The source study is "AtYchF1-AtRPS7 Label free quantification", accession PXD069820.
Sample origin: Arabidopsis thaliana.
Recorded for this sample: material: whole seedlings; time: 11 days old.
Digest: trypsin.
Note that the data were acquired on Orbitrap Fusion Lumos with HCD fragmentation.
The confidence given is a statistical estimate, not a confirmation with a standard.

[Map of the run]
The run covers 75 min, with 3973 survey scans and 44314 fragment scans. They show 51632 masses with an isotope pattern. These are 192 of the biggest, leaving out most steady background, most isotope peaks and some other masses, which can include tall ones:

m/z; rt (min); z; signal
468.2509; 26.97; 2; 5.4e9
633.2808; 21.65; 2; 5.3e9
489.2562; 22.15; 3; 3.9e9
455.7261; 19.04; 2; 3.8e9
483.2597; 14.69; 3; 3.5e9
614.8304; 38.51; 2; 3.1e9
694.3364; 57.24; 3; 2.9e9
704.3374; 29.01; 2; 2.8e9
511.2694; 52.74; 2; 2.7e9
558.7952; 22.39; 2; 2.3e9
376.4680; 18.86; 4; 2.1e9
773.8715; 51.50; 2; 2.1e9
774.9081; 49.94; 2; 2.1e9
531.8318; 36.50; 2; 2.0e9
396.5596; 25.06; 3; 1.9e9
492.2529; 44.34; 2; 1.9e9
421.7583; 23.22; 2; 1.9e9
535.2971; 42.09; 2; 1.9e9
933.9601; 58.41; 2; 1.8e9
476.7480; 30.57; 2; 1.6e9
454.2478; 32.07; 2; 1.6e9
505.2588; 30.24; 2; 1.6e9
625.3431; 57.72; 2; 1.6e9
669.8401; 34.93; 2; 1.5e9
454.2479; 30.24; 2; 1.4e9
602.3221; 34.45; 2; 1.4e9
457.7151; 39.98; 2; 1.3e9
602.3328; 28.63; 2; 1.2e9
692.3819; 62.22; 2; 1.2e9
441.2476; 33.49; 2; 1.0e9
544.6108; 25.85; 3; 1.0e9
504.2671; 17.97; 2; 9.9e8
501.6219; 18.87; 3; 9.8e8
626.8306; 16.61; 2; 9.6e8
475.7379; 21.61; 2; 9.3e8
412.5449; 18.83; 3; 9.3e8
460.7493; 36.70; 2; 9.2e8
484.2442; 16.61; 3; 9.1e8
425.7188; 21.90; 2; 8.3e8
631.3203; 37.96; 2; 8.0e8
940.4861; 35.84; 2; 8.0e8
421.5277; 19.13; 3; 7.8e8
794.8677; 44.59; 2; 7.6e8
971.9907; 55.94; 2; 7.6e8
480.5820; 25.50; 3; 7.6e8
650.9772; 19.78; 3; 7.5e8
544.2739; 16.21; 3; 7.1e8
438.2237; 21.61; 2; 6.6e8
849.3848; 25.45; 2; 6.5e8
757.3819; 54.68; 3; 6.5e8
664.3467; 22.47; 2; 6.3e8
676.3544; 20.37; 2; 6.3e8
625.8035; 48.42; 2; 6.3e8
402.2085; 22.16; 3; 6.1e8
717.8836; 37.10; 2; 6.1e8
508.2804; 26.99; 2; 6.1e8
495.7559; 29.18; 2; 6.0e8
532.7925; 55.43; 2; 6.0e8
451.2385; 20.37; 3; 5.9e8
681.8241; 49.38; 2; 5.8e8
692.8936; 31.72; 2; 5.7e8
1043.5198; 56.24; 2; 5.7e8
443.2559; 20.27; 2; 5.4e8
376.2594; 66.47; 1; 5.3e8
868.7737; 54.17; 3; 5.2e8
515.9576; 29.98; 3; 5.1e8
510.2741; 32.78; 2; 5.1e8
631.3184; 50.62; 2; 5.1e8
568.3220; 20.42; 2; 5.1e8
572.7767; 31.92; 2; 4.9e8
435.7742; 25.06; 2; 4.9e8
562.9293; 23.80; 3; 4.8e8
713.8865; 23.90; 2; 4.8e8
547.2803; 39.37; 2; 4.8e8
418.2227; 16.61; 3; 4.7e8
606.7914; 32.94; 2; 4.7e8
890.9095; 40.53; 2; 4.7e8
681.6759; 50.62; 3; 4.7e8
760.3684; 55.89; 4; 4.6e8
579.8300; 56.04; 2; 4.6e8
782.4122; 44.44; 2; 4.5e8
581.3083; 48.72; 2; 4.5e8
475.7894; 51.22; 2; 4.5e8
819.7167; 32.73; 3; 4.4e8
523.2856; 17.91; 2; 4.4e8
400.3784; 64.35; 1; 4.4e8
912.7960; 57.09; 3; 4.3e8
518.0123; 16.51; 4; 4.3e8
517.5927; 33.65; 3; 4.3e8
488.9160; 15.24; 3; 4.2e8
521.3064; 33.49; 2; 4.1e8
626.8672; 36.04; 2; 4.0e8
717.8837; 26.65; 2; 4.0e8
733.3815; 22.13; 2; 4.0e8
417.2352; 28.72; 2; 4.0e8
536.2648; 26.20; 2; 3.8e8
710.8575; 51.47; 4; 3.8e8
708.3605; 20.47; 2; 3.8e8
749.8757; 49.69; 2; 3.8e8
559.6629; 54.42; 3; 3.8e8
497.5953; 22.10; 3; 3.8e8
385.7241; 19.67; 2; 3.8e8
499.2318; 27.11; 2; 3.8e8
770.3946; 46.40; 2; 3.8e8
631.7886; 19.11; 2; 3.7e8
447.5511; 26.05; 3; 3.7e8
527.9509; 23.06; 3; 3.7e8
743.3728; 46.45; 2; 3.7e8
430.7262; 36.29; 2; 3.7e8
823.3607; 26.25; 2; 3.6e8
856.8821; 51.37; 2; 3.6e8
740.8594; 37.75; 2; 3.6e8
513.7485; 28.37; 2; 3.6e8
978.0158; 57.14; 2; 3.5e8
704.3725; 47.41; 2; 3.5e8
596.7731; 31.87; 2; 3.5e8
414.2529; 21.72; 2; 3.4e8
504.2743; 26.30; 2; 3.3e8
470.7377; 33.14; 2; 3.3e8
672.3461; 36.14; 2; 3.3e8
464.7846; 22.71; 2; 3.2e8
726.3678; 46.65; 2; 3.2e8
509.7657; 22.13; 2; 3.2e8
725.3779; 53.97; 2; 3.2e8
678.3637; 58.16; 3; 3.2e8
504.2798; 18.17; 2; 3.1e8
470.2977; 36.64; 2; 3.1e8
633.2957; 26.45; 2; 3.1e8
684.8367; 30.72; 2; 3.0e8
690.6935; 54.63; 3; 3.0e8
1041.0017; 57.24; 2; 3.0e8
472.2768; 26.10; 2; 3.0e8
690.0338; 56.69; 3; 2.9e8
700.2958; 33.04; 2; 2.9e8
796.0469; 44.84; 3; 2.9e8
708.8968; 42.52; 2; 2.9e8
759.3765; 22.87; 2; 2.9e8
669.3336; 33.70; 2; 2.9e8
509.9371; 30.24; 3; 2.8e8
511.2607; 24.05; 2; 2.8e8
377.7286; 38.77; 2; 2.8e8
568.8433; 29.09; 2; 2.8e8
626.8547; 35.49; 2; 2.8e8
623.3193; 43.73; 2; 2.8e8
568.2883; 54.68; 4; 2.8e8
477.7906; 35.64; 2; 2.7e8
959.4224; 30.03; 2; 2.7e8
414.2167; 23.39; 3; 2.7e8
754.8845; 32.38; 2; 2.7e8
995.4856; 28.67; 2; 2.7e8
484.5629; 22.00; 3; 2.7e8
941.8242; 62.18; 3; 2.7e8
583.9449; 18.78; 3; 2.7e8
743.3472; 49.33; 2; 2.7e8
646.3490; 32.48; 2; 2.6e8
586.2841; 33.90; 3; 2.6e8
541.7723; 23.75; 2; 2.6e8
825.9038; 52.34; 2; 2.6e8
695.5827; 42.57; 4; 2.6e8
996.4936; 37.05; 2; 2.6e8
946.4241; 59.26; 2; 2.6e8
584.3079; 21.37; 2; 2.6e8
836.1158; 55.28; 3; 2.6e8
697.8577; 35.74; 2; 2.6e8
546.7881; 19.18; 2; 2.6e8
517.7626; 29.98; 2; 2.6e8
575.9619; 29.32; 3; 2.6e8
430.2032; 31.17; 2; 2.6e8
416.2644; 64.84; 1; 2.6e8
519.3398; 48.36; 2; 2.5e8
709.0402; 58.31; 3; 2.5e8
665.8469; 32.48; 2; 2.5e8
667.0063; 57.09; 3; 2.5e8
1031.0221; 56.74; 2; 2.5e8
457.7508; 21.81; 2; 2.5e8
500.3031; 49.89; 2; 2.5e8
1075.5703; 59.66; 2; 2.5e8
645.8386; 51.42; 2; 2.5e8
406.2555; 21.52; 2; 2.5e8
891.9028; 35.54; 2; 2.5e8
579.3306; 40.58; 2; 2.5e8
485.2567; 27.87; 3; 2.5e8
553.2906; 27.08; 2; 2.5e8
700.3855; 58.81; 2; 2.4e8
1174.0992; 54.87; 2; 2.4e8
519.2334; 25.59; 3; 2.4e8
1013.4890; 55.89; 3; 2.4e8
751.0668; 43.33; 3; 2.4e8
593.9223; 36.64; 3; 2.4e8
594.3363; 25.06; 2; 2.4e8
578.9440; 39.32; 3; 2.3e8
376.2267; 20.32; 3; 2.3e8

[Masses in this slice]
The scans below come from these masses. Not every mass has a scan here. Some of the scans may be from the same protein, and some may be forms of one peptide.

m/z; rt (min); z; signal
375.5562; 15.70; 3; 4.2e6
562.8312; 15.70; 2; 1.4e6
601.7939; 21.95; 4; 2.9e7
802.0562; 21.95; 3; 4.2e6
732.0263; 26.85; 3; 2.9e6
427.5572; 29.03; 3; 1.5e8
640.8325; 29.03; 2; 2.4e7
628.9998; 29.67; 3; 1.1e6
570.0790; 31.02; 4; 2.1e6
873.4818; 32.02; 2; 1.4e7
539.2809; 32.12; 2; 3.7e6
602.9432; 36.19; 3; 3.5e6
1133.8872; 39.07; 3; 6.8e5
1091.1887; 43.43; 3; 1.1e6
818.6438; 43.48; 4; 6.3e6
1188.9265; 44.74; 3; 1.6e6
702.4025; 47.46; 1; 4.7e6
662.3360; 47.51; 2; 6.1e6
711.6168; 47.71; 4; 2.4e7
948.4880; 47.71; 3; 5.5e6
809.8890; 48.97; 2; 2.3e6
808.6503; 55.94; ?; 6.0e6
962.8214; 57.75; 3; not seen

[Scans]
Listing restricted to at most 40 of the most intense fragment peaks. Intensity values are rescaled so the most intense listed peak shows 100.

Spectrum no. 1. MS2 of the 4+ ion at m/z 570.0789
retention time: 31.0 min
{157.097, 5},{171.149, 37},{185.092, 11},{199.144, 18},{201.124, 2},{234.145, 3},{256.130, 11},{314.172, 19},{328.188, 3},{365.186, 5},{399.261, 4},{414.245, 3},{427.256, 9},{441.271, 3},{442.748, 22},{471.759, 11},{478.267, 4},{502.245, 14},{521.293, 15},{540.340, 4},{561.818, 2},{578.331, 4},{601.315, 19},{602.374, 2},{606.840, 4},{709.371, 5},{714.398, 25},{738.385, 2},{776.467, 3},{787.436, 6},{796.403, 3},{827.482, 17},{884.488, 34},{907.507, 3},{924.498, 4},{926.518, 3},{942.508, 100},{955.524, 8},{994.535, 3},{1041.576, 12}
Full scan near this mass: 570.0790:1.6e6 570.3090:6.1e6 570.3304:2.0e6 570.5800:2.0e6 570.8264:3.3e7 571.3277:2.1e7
Peak annotations:
y11^2: 606.840
y17^2: 926.518
Candidate: IPSKPISQTIVEASLQGKPQR 0.60
Looks chimeric with: VVDLIVHMSK, 2+, precursor 570.83. Ions: b2 199.144, y2 234.145, b3 314.172, y3 365.186, b4 427.256, y4 502.245, b5 540.340, y5 601.315, y6 714.398, b7 776.467, y7 827.482, b8 907.507, y8 942.508, b9 994.535, y9 1041.576

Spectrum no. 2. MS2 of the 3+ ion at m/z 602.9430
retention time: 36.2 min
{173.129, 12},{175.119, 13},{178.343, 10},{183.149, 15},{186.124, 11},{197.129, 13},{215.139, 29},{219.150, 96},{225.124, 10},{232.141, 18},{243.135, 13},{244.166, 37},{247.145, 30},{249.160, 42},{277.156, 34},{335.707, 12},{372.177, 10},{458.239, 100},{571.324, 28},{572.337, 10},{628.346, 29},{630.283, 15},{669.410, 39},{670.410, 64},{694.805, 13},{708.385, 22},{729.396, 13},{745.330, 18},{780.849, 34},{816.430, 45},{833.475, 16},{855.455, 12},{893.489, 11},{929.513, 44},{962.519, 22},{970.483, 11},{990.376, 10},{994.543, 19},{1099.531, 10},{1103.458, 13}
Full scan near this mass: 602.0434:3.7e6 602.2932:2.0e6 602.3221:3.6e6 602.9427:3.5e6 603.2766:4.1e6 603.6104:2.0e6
Peak annotations:
y1: 175.119
a2: 219.150
y2: 232.141
b2: 247.145
y4: 458.239
y5: 571.324
y10^2: 630.283
y11^2: 694.805
y6: 708.385
y12^2: 745.330
y13^2: 780.849
y7: 855.455
y8: 970.483
y9: 1099.531
Candidate: FVATEC[Carbamidomethyl]EDFHLPEGR 0.99

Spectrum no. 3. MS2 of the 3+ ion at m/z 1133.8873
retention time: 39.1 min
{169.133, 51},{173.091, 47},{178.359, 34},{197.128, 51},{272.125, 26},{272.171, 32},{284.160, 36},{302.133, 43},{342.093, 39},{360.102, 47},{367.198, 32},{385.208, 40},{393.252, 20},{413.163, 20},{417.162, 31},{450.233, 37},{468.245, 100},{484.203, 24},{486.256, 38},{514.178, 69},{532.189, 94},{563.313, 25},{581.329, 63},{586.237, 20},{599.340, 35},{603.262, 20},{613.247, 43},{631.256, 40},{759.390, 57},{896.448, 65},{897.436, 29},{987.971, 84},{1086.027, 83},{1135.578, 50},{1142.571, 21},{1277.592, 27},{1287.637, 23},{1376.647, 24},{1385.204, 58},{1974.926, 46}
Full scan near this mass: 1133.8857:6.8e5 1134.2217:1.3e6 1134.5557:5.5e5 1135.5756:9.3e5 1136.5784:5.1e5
Peak annotations:
int(VP-CO): 169.133
b2: 173.091
int(VP): 197.128
int(PVS): 284.160
b3: 302.133
int(EDD-H2O): 342.093
int(EDD): 360.102
int(PVST): 385.208
int(PVPV): 393.252
b4: 417.162
int(PVSTT): 486.256
b5-H2O: 514.178
b5: 532.189
int(PVSTTI): 599.340
a6: 603.262
b6-H2O: 613.247
b6: 631.256
y6: 759.390
y7: 896.448
y17^2: 987.971
y19^2: 1086.027
y20^2: 1142.571
y10: 1277.592
y11: 1376.647
y25^2: 1385.204
y17: 1974.926
Candidate: TAEDDVPVSTTIPVPVSESVVEHDHPEEEKK 0.90

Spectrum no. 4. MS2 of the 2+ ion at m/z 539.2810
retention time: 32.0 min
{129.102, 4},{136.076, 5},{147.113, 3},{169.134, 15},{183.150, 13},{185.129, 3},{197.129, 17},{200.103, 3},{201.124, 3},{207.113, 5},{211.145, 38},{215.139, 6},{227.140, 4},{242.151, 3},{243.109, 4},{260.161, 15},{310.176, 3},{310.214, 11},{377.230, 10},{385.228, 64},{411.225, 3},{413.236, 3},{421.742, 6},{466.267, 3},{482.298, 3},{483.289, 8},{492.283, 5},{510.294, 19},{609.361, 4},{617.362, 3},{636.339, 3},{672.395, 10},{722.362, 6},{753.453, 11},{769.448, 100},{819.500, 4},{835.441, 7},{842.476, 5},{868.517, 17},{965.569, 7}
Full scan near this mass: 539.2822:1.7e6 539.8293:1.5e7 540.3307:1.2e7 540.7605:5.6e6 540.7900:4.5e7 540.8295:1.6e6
Peak annotations:
y1-H2O: 129.102
y1: 147.113
a2: 215.139
y5: 636.339
y7: 835.441
Candidate: ELAQDLNFK 0.60

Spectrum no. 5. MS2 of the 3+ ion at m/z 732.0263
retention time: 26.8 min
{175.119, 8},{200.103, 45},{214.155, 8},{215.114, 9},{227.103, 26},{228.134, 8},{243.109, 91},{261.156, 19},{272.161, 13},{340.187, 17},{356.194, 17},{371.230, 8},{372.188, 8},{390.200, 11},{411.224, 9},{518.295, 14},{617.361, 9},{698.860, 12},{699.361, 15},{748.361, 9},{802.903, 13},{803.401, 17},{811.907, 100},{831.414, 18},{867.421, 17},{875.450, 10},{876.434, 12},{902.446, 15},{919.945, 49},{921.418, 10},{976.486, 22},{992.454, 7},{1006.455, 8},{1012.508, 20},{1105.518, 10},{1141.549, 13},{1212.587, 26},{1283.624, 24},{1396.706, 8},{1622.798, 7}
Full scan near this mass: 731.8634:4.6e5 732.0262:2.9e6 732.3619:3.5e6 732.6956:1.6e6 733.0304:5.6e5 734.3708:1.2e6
Peak annotations:
a2: 215.114
int(EP): 227.103
b2: 243.109
y2: 261.156
int(PEL): 340.187
b3: 356.194
y3-H2O: 372.188
y3: 390.200
int(PELA): 411.224
y4: 518.295
y5: 617.361
y12^2: 698.860
y12^2 13C: 699.361
y14-H2O^2: 802.903
y14-NH3^2: 803.401
y14^2: 811.907
y15-H2O^2: 867.421
y7: 875.450
y15^2: 876.434
y16^2: 919.945
y17^2: 976.486
y8: 1012.508
y9: 1141.549
y10: 1212.587
y11: 1283.624
y12: 1396.706
y14: 1622.798
Candidate: [Carbamyl]-AQISEPELAAEHEEVKENK 0.85

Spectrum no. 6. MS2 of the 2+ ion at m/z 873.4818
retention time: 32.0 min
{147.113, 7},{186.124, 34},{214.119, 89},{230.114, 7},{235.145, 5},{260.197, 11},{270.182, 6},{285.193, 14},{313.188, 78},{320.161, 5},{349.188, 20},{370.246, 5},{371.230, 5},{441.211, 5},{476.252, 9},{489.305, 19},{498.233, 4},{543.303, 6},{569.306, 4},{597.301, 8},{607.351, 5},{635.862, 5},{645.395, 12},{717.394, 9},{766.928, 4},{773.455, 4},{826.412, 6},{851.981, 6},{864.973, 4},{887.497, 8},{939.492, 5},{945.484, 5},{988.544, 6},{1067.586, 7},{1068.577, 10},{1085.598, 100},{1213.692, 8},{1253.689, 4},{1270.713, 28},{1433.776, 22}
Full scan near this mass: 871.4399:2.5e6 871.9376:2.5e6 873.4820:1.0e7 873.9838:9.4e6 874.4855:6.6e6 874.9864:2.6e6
Peak annotations:
y1: 147.113
a2: 186.124
b2: 214.119
int(TQ): 230.114
y2: 260.197
a3: 285.193
b3: 313.188
int(VYG): 320.161
int(YGK): 349.188
y3-H2O: 370.246
y3-NH3: 371.230
int(PTNQ): 441.211
b4: 476.252
y4: 489.305
int(PTNQG): 498.233
y10^2: 543.303
int(PTNQGV): 597.301
y11^2: 607.351
y12^2: 635.862
y6: 645.395
y13^2: 717.394
y14^2: 766.928
y7: 773.455
precursor-NH3^2: 864.973
y8: 887.497
y9: 988.544
y10-H2O: 1067.586
y10-NH3: 1068.577
y10: 1085.598
y11: 1213.692
y12-NH3: 1253.689
y12: 1270.713
y13: 1433.776
Candidate: [Carbamyl]-GIVYGKPTNQGVTQLK 0.90

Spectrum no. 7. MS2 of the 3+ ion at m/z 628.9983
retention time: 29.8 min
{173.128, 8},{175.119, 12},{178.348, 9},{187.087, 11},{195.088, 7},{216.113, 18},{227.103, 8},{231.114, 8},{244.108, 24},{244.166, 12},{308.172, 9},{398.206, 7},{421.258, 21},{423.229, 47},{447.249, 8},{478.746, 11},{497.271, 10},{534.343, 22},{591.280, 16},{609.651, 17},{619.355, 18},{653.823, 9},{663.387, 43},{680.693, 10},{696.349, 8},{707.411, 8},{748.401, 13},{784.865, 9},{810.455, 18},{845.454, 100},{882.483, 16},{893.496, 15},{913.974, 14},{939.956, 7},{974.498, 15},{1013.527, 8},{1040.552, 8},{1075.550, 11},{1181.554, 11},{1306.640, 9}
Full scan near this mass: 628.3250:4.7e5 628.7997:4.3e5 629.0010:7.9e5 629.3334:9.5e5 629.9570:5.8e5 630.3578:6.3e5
Peak annotations:
y1: 175.119
b2: 195.088
int(EP): 227.103
b3: 308.172
b4: 421.258
y7^2: 423.229
b8-H2O^2: 447.249
y8-H2O^2: 478.746
b5: 534.343
y5: 619.355
b6: 663.387
y6: 748.401
b7: 810.455
y7: 845.454
b8-H2O: 893.496
y8: 974.498
b9: 1040.552
y9: 1075.550
Candidate: HGIIIEFTEPETNTKR 0.99
Looks chimeric with: VPSNVPLPEDDAEQLHK, 3+, precursor 629.99. Ions: b4 398.206, b5 497.271, b7 707.411, y10 1181.554

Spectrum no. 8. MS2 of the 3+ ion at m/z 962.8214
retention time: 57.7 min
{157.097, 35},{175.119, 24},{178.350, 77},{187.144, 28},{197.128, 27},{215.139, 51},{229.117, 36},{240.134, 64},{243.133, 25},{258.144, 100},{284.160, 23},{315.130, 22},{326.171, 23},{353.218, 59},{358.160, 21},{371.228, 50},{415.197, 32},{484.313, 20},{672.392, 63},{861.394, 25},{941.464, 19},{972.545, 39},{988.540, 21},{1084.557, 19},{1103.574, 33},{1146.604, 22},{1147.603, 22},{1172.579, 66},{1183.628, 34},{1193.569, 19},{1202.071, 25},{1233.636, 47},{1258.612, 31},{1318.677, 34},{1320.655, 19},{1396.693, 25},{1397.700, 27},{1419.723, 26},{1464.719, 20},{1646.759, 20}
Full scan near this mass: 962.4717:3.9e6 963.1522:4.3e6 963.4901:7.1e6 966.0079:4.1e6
Peak annotations:
b1: 157.097
b2-H2O: 240.134
b2: 258.144
int(PSV): 284.160
b3-H2O: 353.218
b3: 371.228
b4: 484.313
y6: 672.392
y20^2: 1202.071
y21^2: 1258.612
y14: 1646.759
Candidate: [Carbamyl]-ITLLEELQEKTEEDEENKPSVIEK 0.35

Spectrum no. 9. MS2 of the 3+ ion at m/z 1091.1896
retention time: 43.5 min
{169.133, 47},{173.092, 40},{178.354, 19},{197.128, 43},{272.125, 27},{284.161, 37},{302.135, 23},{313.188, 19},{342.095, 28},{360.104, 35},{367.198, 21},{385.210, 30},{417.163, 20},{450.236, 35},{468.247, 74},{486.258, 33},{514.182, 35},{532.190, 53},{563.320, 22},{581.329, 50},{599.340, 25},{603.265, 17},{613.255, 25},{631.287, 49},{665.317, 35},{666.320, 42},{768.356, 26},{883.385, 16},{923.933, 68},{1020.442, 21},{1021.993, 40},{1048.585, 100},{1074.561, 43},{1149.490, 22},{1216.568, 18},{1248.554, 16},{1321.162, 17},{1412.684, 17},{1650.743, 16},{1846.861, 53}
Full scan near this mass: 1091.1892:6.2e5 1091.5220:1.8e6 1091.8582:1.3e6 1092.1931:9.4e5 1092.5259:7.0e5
Against scan 3, the neutral mass is about 128.09 Da lighter. Shared peaks include that scan's b2, b3, b4 and b5. Moved by the same mass, divided by the ion's charge: that scan's y7 to 768.356 (y6 here), y10 to 1149.490 (y9 here), y11 to 1248.554 (y10 here), y17 to 1846.861 (y16 here), y17^2 to 923.933 (y16^2 here).
Peak annotations:
int(VP-CO): 169.133
b2: 173.092
int(VP): 197.128
int(PVS): 284.161
b3: 302.135
int(EDD-H2O): 342.095
int(EDD): 360.104
int(PVST): 385.210
b4: 417.163
int(PVSTT): 486.258
b5-H2O: 514.182
b5: 532.190
int(PVSTTI): 599.340
b6-H2O: 613.255
y11-H2O^2: 665.317
y6: 768.356
y7: 883.385
y16^2: 923.933
y8: 1020.442
y18^2: 1021.993
y9: 1149.490
y10: 1248.554
y24^2: 1321.162
y14: 1650.743
y16: 1846.861
Candidate: TAEDDVPVSTTIPVPVSESVVEHDHPEEEK 0.90

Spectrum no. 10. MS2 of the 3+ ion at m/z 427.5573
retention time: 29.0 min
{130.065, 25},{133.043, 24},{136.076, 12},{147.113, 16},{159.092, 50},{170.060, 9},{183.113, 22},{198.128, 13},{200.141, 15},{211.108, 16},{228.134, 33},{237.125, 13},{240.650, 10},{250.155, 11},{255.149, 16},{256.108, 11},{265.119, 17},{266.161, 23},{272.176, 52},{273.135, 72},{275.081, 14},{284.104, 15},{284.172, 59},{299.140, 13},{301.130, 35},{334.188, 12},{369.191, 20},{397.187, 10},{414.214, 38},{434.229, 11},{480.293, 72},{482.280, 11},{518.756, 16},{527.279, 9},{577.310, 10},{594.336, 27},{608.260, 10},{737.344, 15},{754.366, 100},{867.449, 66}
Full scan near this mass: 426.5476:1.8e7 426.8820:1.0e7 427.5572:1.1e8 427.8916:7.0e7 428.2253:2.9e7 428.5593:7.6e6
Peak annotations:
imm C(cam): 133.043
y1: 147.113
imm W: 159.092
a2: 200.141
b2-NH3: 211.108
b2: 228.134
y4^2: 240.650
y2-H2O: 266.161
int(NW-CO): 273.135
int(C[Carbamidomethyl]N): 275.081
y2: 284.172
int(NW): 301.130
int(PVH): 334.188
b3-NH3: 397.187
b3: 414.214
y7^2: 434.229
y4: 480.293
y8-NH3^2: 518.756
y5-NH3: 577.310
y5: 594.336
y6-NH3: 737.344
y6: 754.366
y7: 867.449
Candidate: INWIC[Carbamidomethyl]NPVHK 0.99

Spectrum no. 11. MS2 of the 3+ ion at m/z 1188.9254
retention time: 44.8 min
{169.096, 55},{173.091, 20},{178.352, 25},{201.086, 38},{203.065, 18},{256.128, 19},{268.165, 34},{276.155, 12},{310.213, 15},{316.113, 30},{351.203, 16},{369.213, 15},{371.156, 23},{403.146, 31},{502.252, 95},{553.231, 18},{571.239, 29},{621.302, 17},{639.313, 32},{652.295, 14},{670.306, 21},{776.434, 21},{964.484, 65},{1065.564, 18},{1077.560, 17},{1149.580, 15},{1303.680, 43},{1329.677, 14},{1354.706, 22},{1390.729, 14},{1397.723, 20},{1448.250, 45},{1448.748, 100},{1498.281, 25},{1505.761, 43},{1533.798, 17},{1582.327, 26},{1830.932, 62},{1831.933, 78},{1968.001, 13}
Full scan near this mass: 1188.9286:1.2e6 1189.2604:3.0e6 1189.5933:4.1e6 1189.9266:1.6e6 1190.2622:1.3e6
Peak annotations:
int(PA): 169.096
a2: 173.091
b2: 201.086
int(DS): 203.065
int(SPA): 256.128
int(PAV): 268.165
y2: 276.155
int(PLV): 310.213
b3: 316.113
int(PAVT): 369.213
int(DSPA): 371.156
b4: 403.146
y4: 502.252
b6-H2O: 553.231
b6: 571.239
y5-H2O: 621.302
y5: 639.313
b7-H2O: 652.295
b7: 670.306
y8: 964.484
y9: 1077.560
y23^2: 1303.680
y25^2: 1397.723
y26^2: 1448.250
y26^2 13C: 1448.748
y13: 1505.761
y16: 1830.932
b18: 1831.933
y17: 1968.001
Candidate: AEDSPAVTSTPLVVTEHPVEPTTELPVEHPEEK 0.99

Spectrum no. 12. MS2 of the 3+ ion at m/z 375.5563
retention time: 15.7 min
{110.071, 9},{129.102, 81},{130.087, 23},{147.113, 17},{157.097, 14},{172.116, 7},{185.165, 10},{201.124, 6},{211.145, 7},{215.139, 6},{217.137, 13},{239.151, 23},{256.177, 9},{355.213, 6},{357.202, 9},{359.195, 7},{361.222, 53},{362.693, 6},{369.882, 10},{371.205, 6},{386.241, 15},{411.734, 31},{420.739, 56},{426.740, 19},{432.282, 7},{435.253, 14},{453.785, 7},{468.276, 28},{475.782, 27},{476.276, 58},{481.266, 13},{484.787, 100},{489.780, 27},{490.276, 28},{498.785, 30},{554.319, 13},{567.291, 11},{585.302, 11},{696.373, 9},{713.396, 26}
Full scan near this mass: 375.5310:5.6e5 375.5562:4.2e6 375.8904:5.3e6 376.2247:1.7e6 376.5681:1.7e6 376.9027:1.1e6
Peak annotations:
a1: 129.102
y1-NH3: 130.087
y1: 147.113
b1: 157.097
int(VR): 256.177
y6^2: 357.202
y3: 359.195
precursor-NH3^3: 369.882
y7-NH3^2: 426.740
y7^2: 435.253
y8-H2O^2: 475.782
y8-NH3^2: 476.276
b8-NH3^2: 481.266
y8^2: 484.787
b8^2: 489.780
b8^2 13C: 490.276
int(PTRPD): 567.291
y6-NH3: 696.373
y6: 713.396
Candidate: [Carbamyl]-LVRPTRPDK 0.85

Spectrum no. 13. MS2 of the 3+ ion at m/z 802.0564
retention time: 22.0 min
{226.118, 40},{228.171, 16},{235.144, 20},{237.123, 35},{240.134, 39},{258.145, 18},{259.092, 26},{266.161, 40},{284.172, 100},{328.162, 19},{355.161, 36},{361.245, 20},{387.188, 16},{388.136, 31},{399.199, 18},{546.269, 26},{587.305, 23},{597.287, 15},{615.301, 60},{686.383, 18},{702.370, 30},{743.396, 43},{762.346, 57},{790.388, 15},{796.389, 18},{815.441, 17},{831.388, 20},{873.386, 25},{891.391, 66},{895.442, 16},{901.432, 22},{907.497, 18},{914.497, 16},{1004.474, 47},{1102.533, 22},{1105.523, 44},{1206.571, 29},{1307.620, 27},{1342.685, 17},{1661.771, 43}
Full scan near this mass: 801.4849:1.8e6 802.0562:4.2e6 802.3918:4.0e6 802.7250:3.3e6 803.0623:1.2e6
Peak annotations:
int(PQ): 226.118
int(VK): 228.171
b2-H2O: 240.134
b2: 258.145
int(EE): 259.092
y2-H2O: 266.161
y2: 284.172
int(PQE): 355.161
b3: 387.188
int(EEE): 388.136
y3: 399.199
y4: 546.269
a5: 587.305
b5-H2O: 597.287
b5: 615.301
b6: 743.396
y6: 762.346
precursor-NH3^3: 796.389
y14^2: 831.388
y7-H2O: 873.386
y7: 891.391
y15^2: 895.442
y8: 1004.474
y9: 1105.523
y10: 1206.571
y11: 1307.620
y14: 1661.771
Candidate: KEEEVKPQETTTLESEFDHK 0.99

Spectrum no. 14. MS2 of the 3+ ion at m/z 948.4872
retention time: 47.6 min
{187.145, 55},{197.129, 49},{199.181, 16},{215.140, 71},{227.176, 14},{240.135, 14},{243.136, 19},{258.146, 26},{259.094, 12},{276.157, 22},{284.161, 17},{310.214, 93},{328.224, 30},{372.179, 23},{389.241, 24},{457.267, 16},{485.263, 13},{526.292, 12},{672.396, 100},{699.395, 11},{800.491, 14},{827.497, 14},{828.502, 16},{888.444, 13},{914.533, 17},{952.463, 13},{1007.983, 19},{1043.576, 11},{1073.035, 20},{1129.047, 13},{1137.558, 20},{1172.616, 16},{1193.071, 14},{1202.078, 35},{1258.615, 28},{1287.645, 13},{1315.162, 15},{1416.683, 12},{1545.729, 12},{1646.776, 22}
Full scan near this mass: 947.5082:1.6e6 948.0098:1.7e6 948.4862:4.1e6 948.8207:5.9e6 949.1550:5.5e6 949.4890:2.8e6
Peak annotations:
a2: 187.145
b2-H2O: 197.129
int(LL-CO): 199.181
b2: 215.140
int(LL): 227.176
int(LE): 243.136
y2-H2O: 258.146
int(EE): 259.094
y2: 276.157
int(PSV): 284.161
b3-H2O: 310.214
b3: 328.224
int(LEE): 372.179
y3: 389.241
int(TLLE): 457.267
int(LLEE): 485.263
int(PSVIE): 526.292
y6: 672.396
b6: 699.395
y7: 800.491
y8: 914.533
y16^2: 952.463
y17-NH3^2: 1007.983
y9: 1043.576
y18^2: 1073.035
y19-NH3^2: 1129.047
y19^2: 1137.558
y10: 1172.616
y20-H2O^2: 1193.071
y20^2: 1202.078
y21^2: 1258.615
y11: 1287.645
y22^2: 1315.162
y12: 1416.683
y13: 1545.729
y14: 1646.776
Candidate: ITLLEELQEKTEEDEENKPSVIEK 0.99

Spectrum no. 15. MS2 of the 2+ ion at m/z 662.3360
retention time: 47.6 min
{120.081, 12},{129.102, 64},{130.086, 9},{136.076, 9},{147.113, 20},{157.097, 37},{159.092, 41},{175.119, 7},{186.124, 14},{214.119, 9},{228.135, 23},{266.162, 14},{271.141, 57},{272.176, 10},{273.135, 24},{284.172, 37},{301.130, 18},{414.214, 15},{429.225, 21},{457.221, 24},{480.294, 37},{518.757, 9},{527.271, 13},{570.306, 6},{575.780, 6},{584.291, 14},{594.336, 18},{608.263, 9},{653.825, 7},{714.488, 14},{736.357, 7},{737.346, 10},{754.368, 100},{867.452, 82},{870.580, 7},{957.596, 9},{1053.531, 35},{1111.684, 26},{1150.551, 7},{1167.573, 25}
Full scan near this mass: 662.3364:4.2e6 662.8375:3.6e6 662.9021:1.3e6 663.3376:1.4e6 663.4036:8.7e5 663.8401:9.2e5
Relative to scan 10, this peptide measures about 43.01 Da heavier. Recurring here: that scan's y1, y2, y4, y5, y6 and y7. Shifted by that mass: that scan's b2 to 271.141, b3 to 457.221.
Peak annotations:
a1: 129.102
y1-NH3: 130.086
y1: 147.113
b1: 157.097
imm W: 159.092
y2-H2O: 266.162
b2: 271.141
int(NW-CO): 273.135
y2: 284.172
int(NW): 301.130
int(NWI): 414.214
a3: 429.225
b3: 457.221
y4: 480.294
y8-NH3^2: 518.757
y8^2: 527.271
b4: 570.306
y9-NH3^2: 575.780
y9^2: 584.291
y5: 594.336
precursor-NH3^2: 653.825
y6-NH3: 737.346
y6: 754.368
y7: 867.452
y8: 1053.531
y9-NH3: 1150.551
y9: 1167.573
Candidate: [Carbamyl]-INWIC[Carbamidomethyl]NPVHK 0.90

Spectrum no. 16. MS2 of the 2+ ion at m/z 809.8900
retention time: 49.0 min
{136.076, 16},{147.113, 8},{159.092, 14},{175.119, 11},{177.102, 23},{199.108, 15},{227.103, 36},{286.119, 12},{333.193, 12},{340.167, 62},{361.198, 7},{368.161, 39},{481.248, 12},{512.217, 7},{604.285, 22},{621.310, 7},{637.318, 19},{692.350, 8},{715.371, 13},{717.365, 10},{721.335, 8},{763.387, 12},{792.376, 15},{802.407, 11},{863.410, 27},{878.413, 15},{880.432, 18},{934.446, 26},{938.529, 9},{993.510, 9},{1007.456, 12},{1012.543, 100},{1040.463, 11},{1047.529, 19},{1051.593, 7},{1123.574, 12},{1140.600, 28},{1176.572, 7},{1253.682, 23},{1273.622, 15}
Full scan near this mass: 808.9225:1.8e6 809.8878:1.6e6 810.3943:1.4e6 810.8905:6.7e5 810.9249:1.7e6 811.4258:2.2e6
Peak annotations:
imm W: 159.092
y1: 175.119
y2: 361.198
y7: 863.410
y8: 934.446
y10: 1176.572
Candidate: EIAELEAENTASWR 0.70

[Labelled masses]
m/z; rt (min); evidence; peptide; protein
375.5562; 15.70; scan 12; [Carbamyl]-LVRPTRPDK; RPL15A (or a close relative)
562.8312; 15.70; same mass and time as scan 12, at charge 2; [Carbamyl]-LVRPTRPDK; RPL15A (or a close relative)
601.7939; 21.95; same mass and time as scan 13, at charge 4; KEEEVKPQETTTLESEFDHK; COR47
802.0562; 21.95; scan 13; KEEEVKPQETTTLESEFDHK; COR47
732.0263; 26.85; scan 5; [Carbamyl]-AQISEPELAAEHEEVKENK; COR47
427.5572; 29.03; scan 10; INWIC[Carbamidomethyl]NPVHK; RPL15A (or a close relative)
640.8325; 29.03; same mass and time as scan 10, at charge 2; INWIC[Carbamidomethyl]NPVHK; RPL15A (or a close relative)
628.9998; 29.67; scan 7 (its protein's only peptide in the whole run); HGIIIEFTEPETNTKR; At2g38710 (rests on one peptide)
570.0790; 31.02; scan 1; IPSKPISQTIVEASLQGKPQR (uncertain); F13K23.5, if the peptide is right
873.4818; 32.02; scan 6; [Carbamyl]-GIVYGKPTNQGVTQLK; RPL15A (or a close relative)
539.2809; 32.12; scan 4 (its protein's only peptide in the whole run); ELAQDLNFK (uncertain); SCPL42, if the peptide is right (rests on one peptide)
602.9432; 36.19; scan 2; FVATEC[Carbamidomethyl]EDFHLPEGR; HXK1
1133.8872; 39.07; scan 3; TAEDDVPVSTTIPVPVSESVVEHDHPEEEKK; COR47
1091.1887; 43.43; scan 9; TAEDDVPVSTTIPVPVSESVVEHDHPEEEK; COR47
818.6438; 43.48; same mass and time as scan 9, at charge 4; TAEDDVPVSTTIPVPVSESVVEHDHPEEEK; COR47
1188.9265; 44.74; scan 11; AEDSPAVTSTPLVVTEHPVEPTTELPVEHPEEK; COR47
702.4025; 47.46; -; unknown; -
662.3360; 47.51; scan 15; [Carbamyl]-INWIC[Carbamidomethyl]NPVHK; RPL15A (or a close relative)
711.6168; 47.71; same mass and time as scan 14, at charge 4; ITLLEELQEKTEEDEENKPSVIEK; COR47
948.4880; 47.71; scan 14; ITLLEELQEKTEEDEENKPSVIEK; COR47
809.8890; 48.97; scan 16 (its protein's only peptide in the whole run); EIAELEAENTASWR (uncertain); THO7A, if the peptide is right (rests on one peptide)
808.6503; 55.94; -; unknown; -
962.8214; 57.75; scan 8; [Carbamyl]-ITLLEELQEKTEEDEENKPSVIEK (only a guess); COR47, if the peptide is right

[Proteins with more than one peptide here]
- Scans 3, 5, 9, 11, 13 and 14: 6 peptides of Dehydrin COR47 (COR47, P31168). These scans cover residues 41-103, 154-184 and 202-234 of its 265 residues. Scan 8 may belong here too.
- Scans 6, 10, 12 and 15: 3 peptides of Large ribosomal subunit protein eL15z (RPL15A, O23515). These scans cover residues 39-47, 78-93 and 148-157 of its 204 residues. Each could also come from a close relative.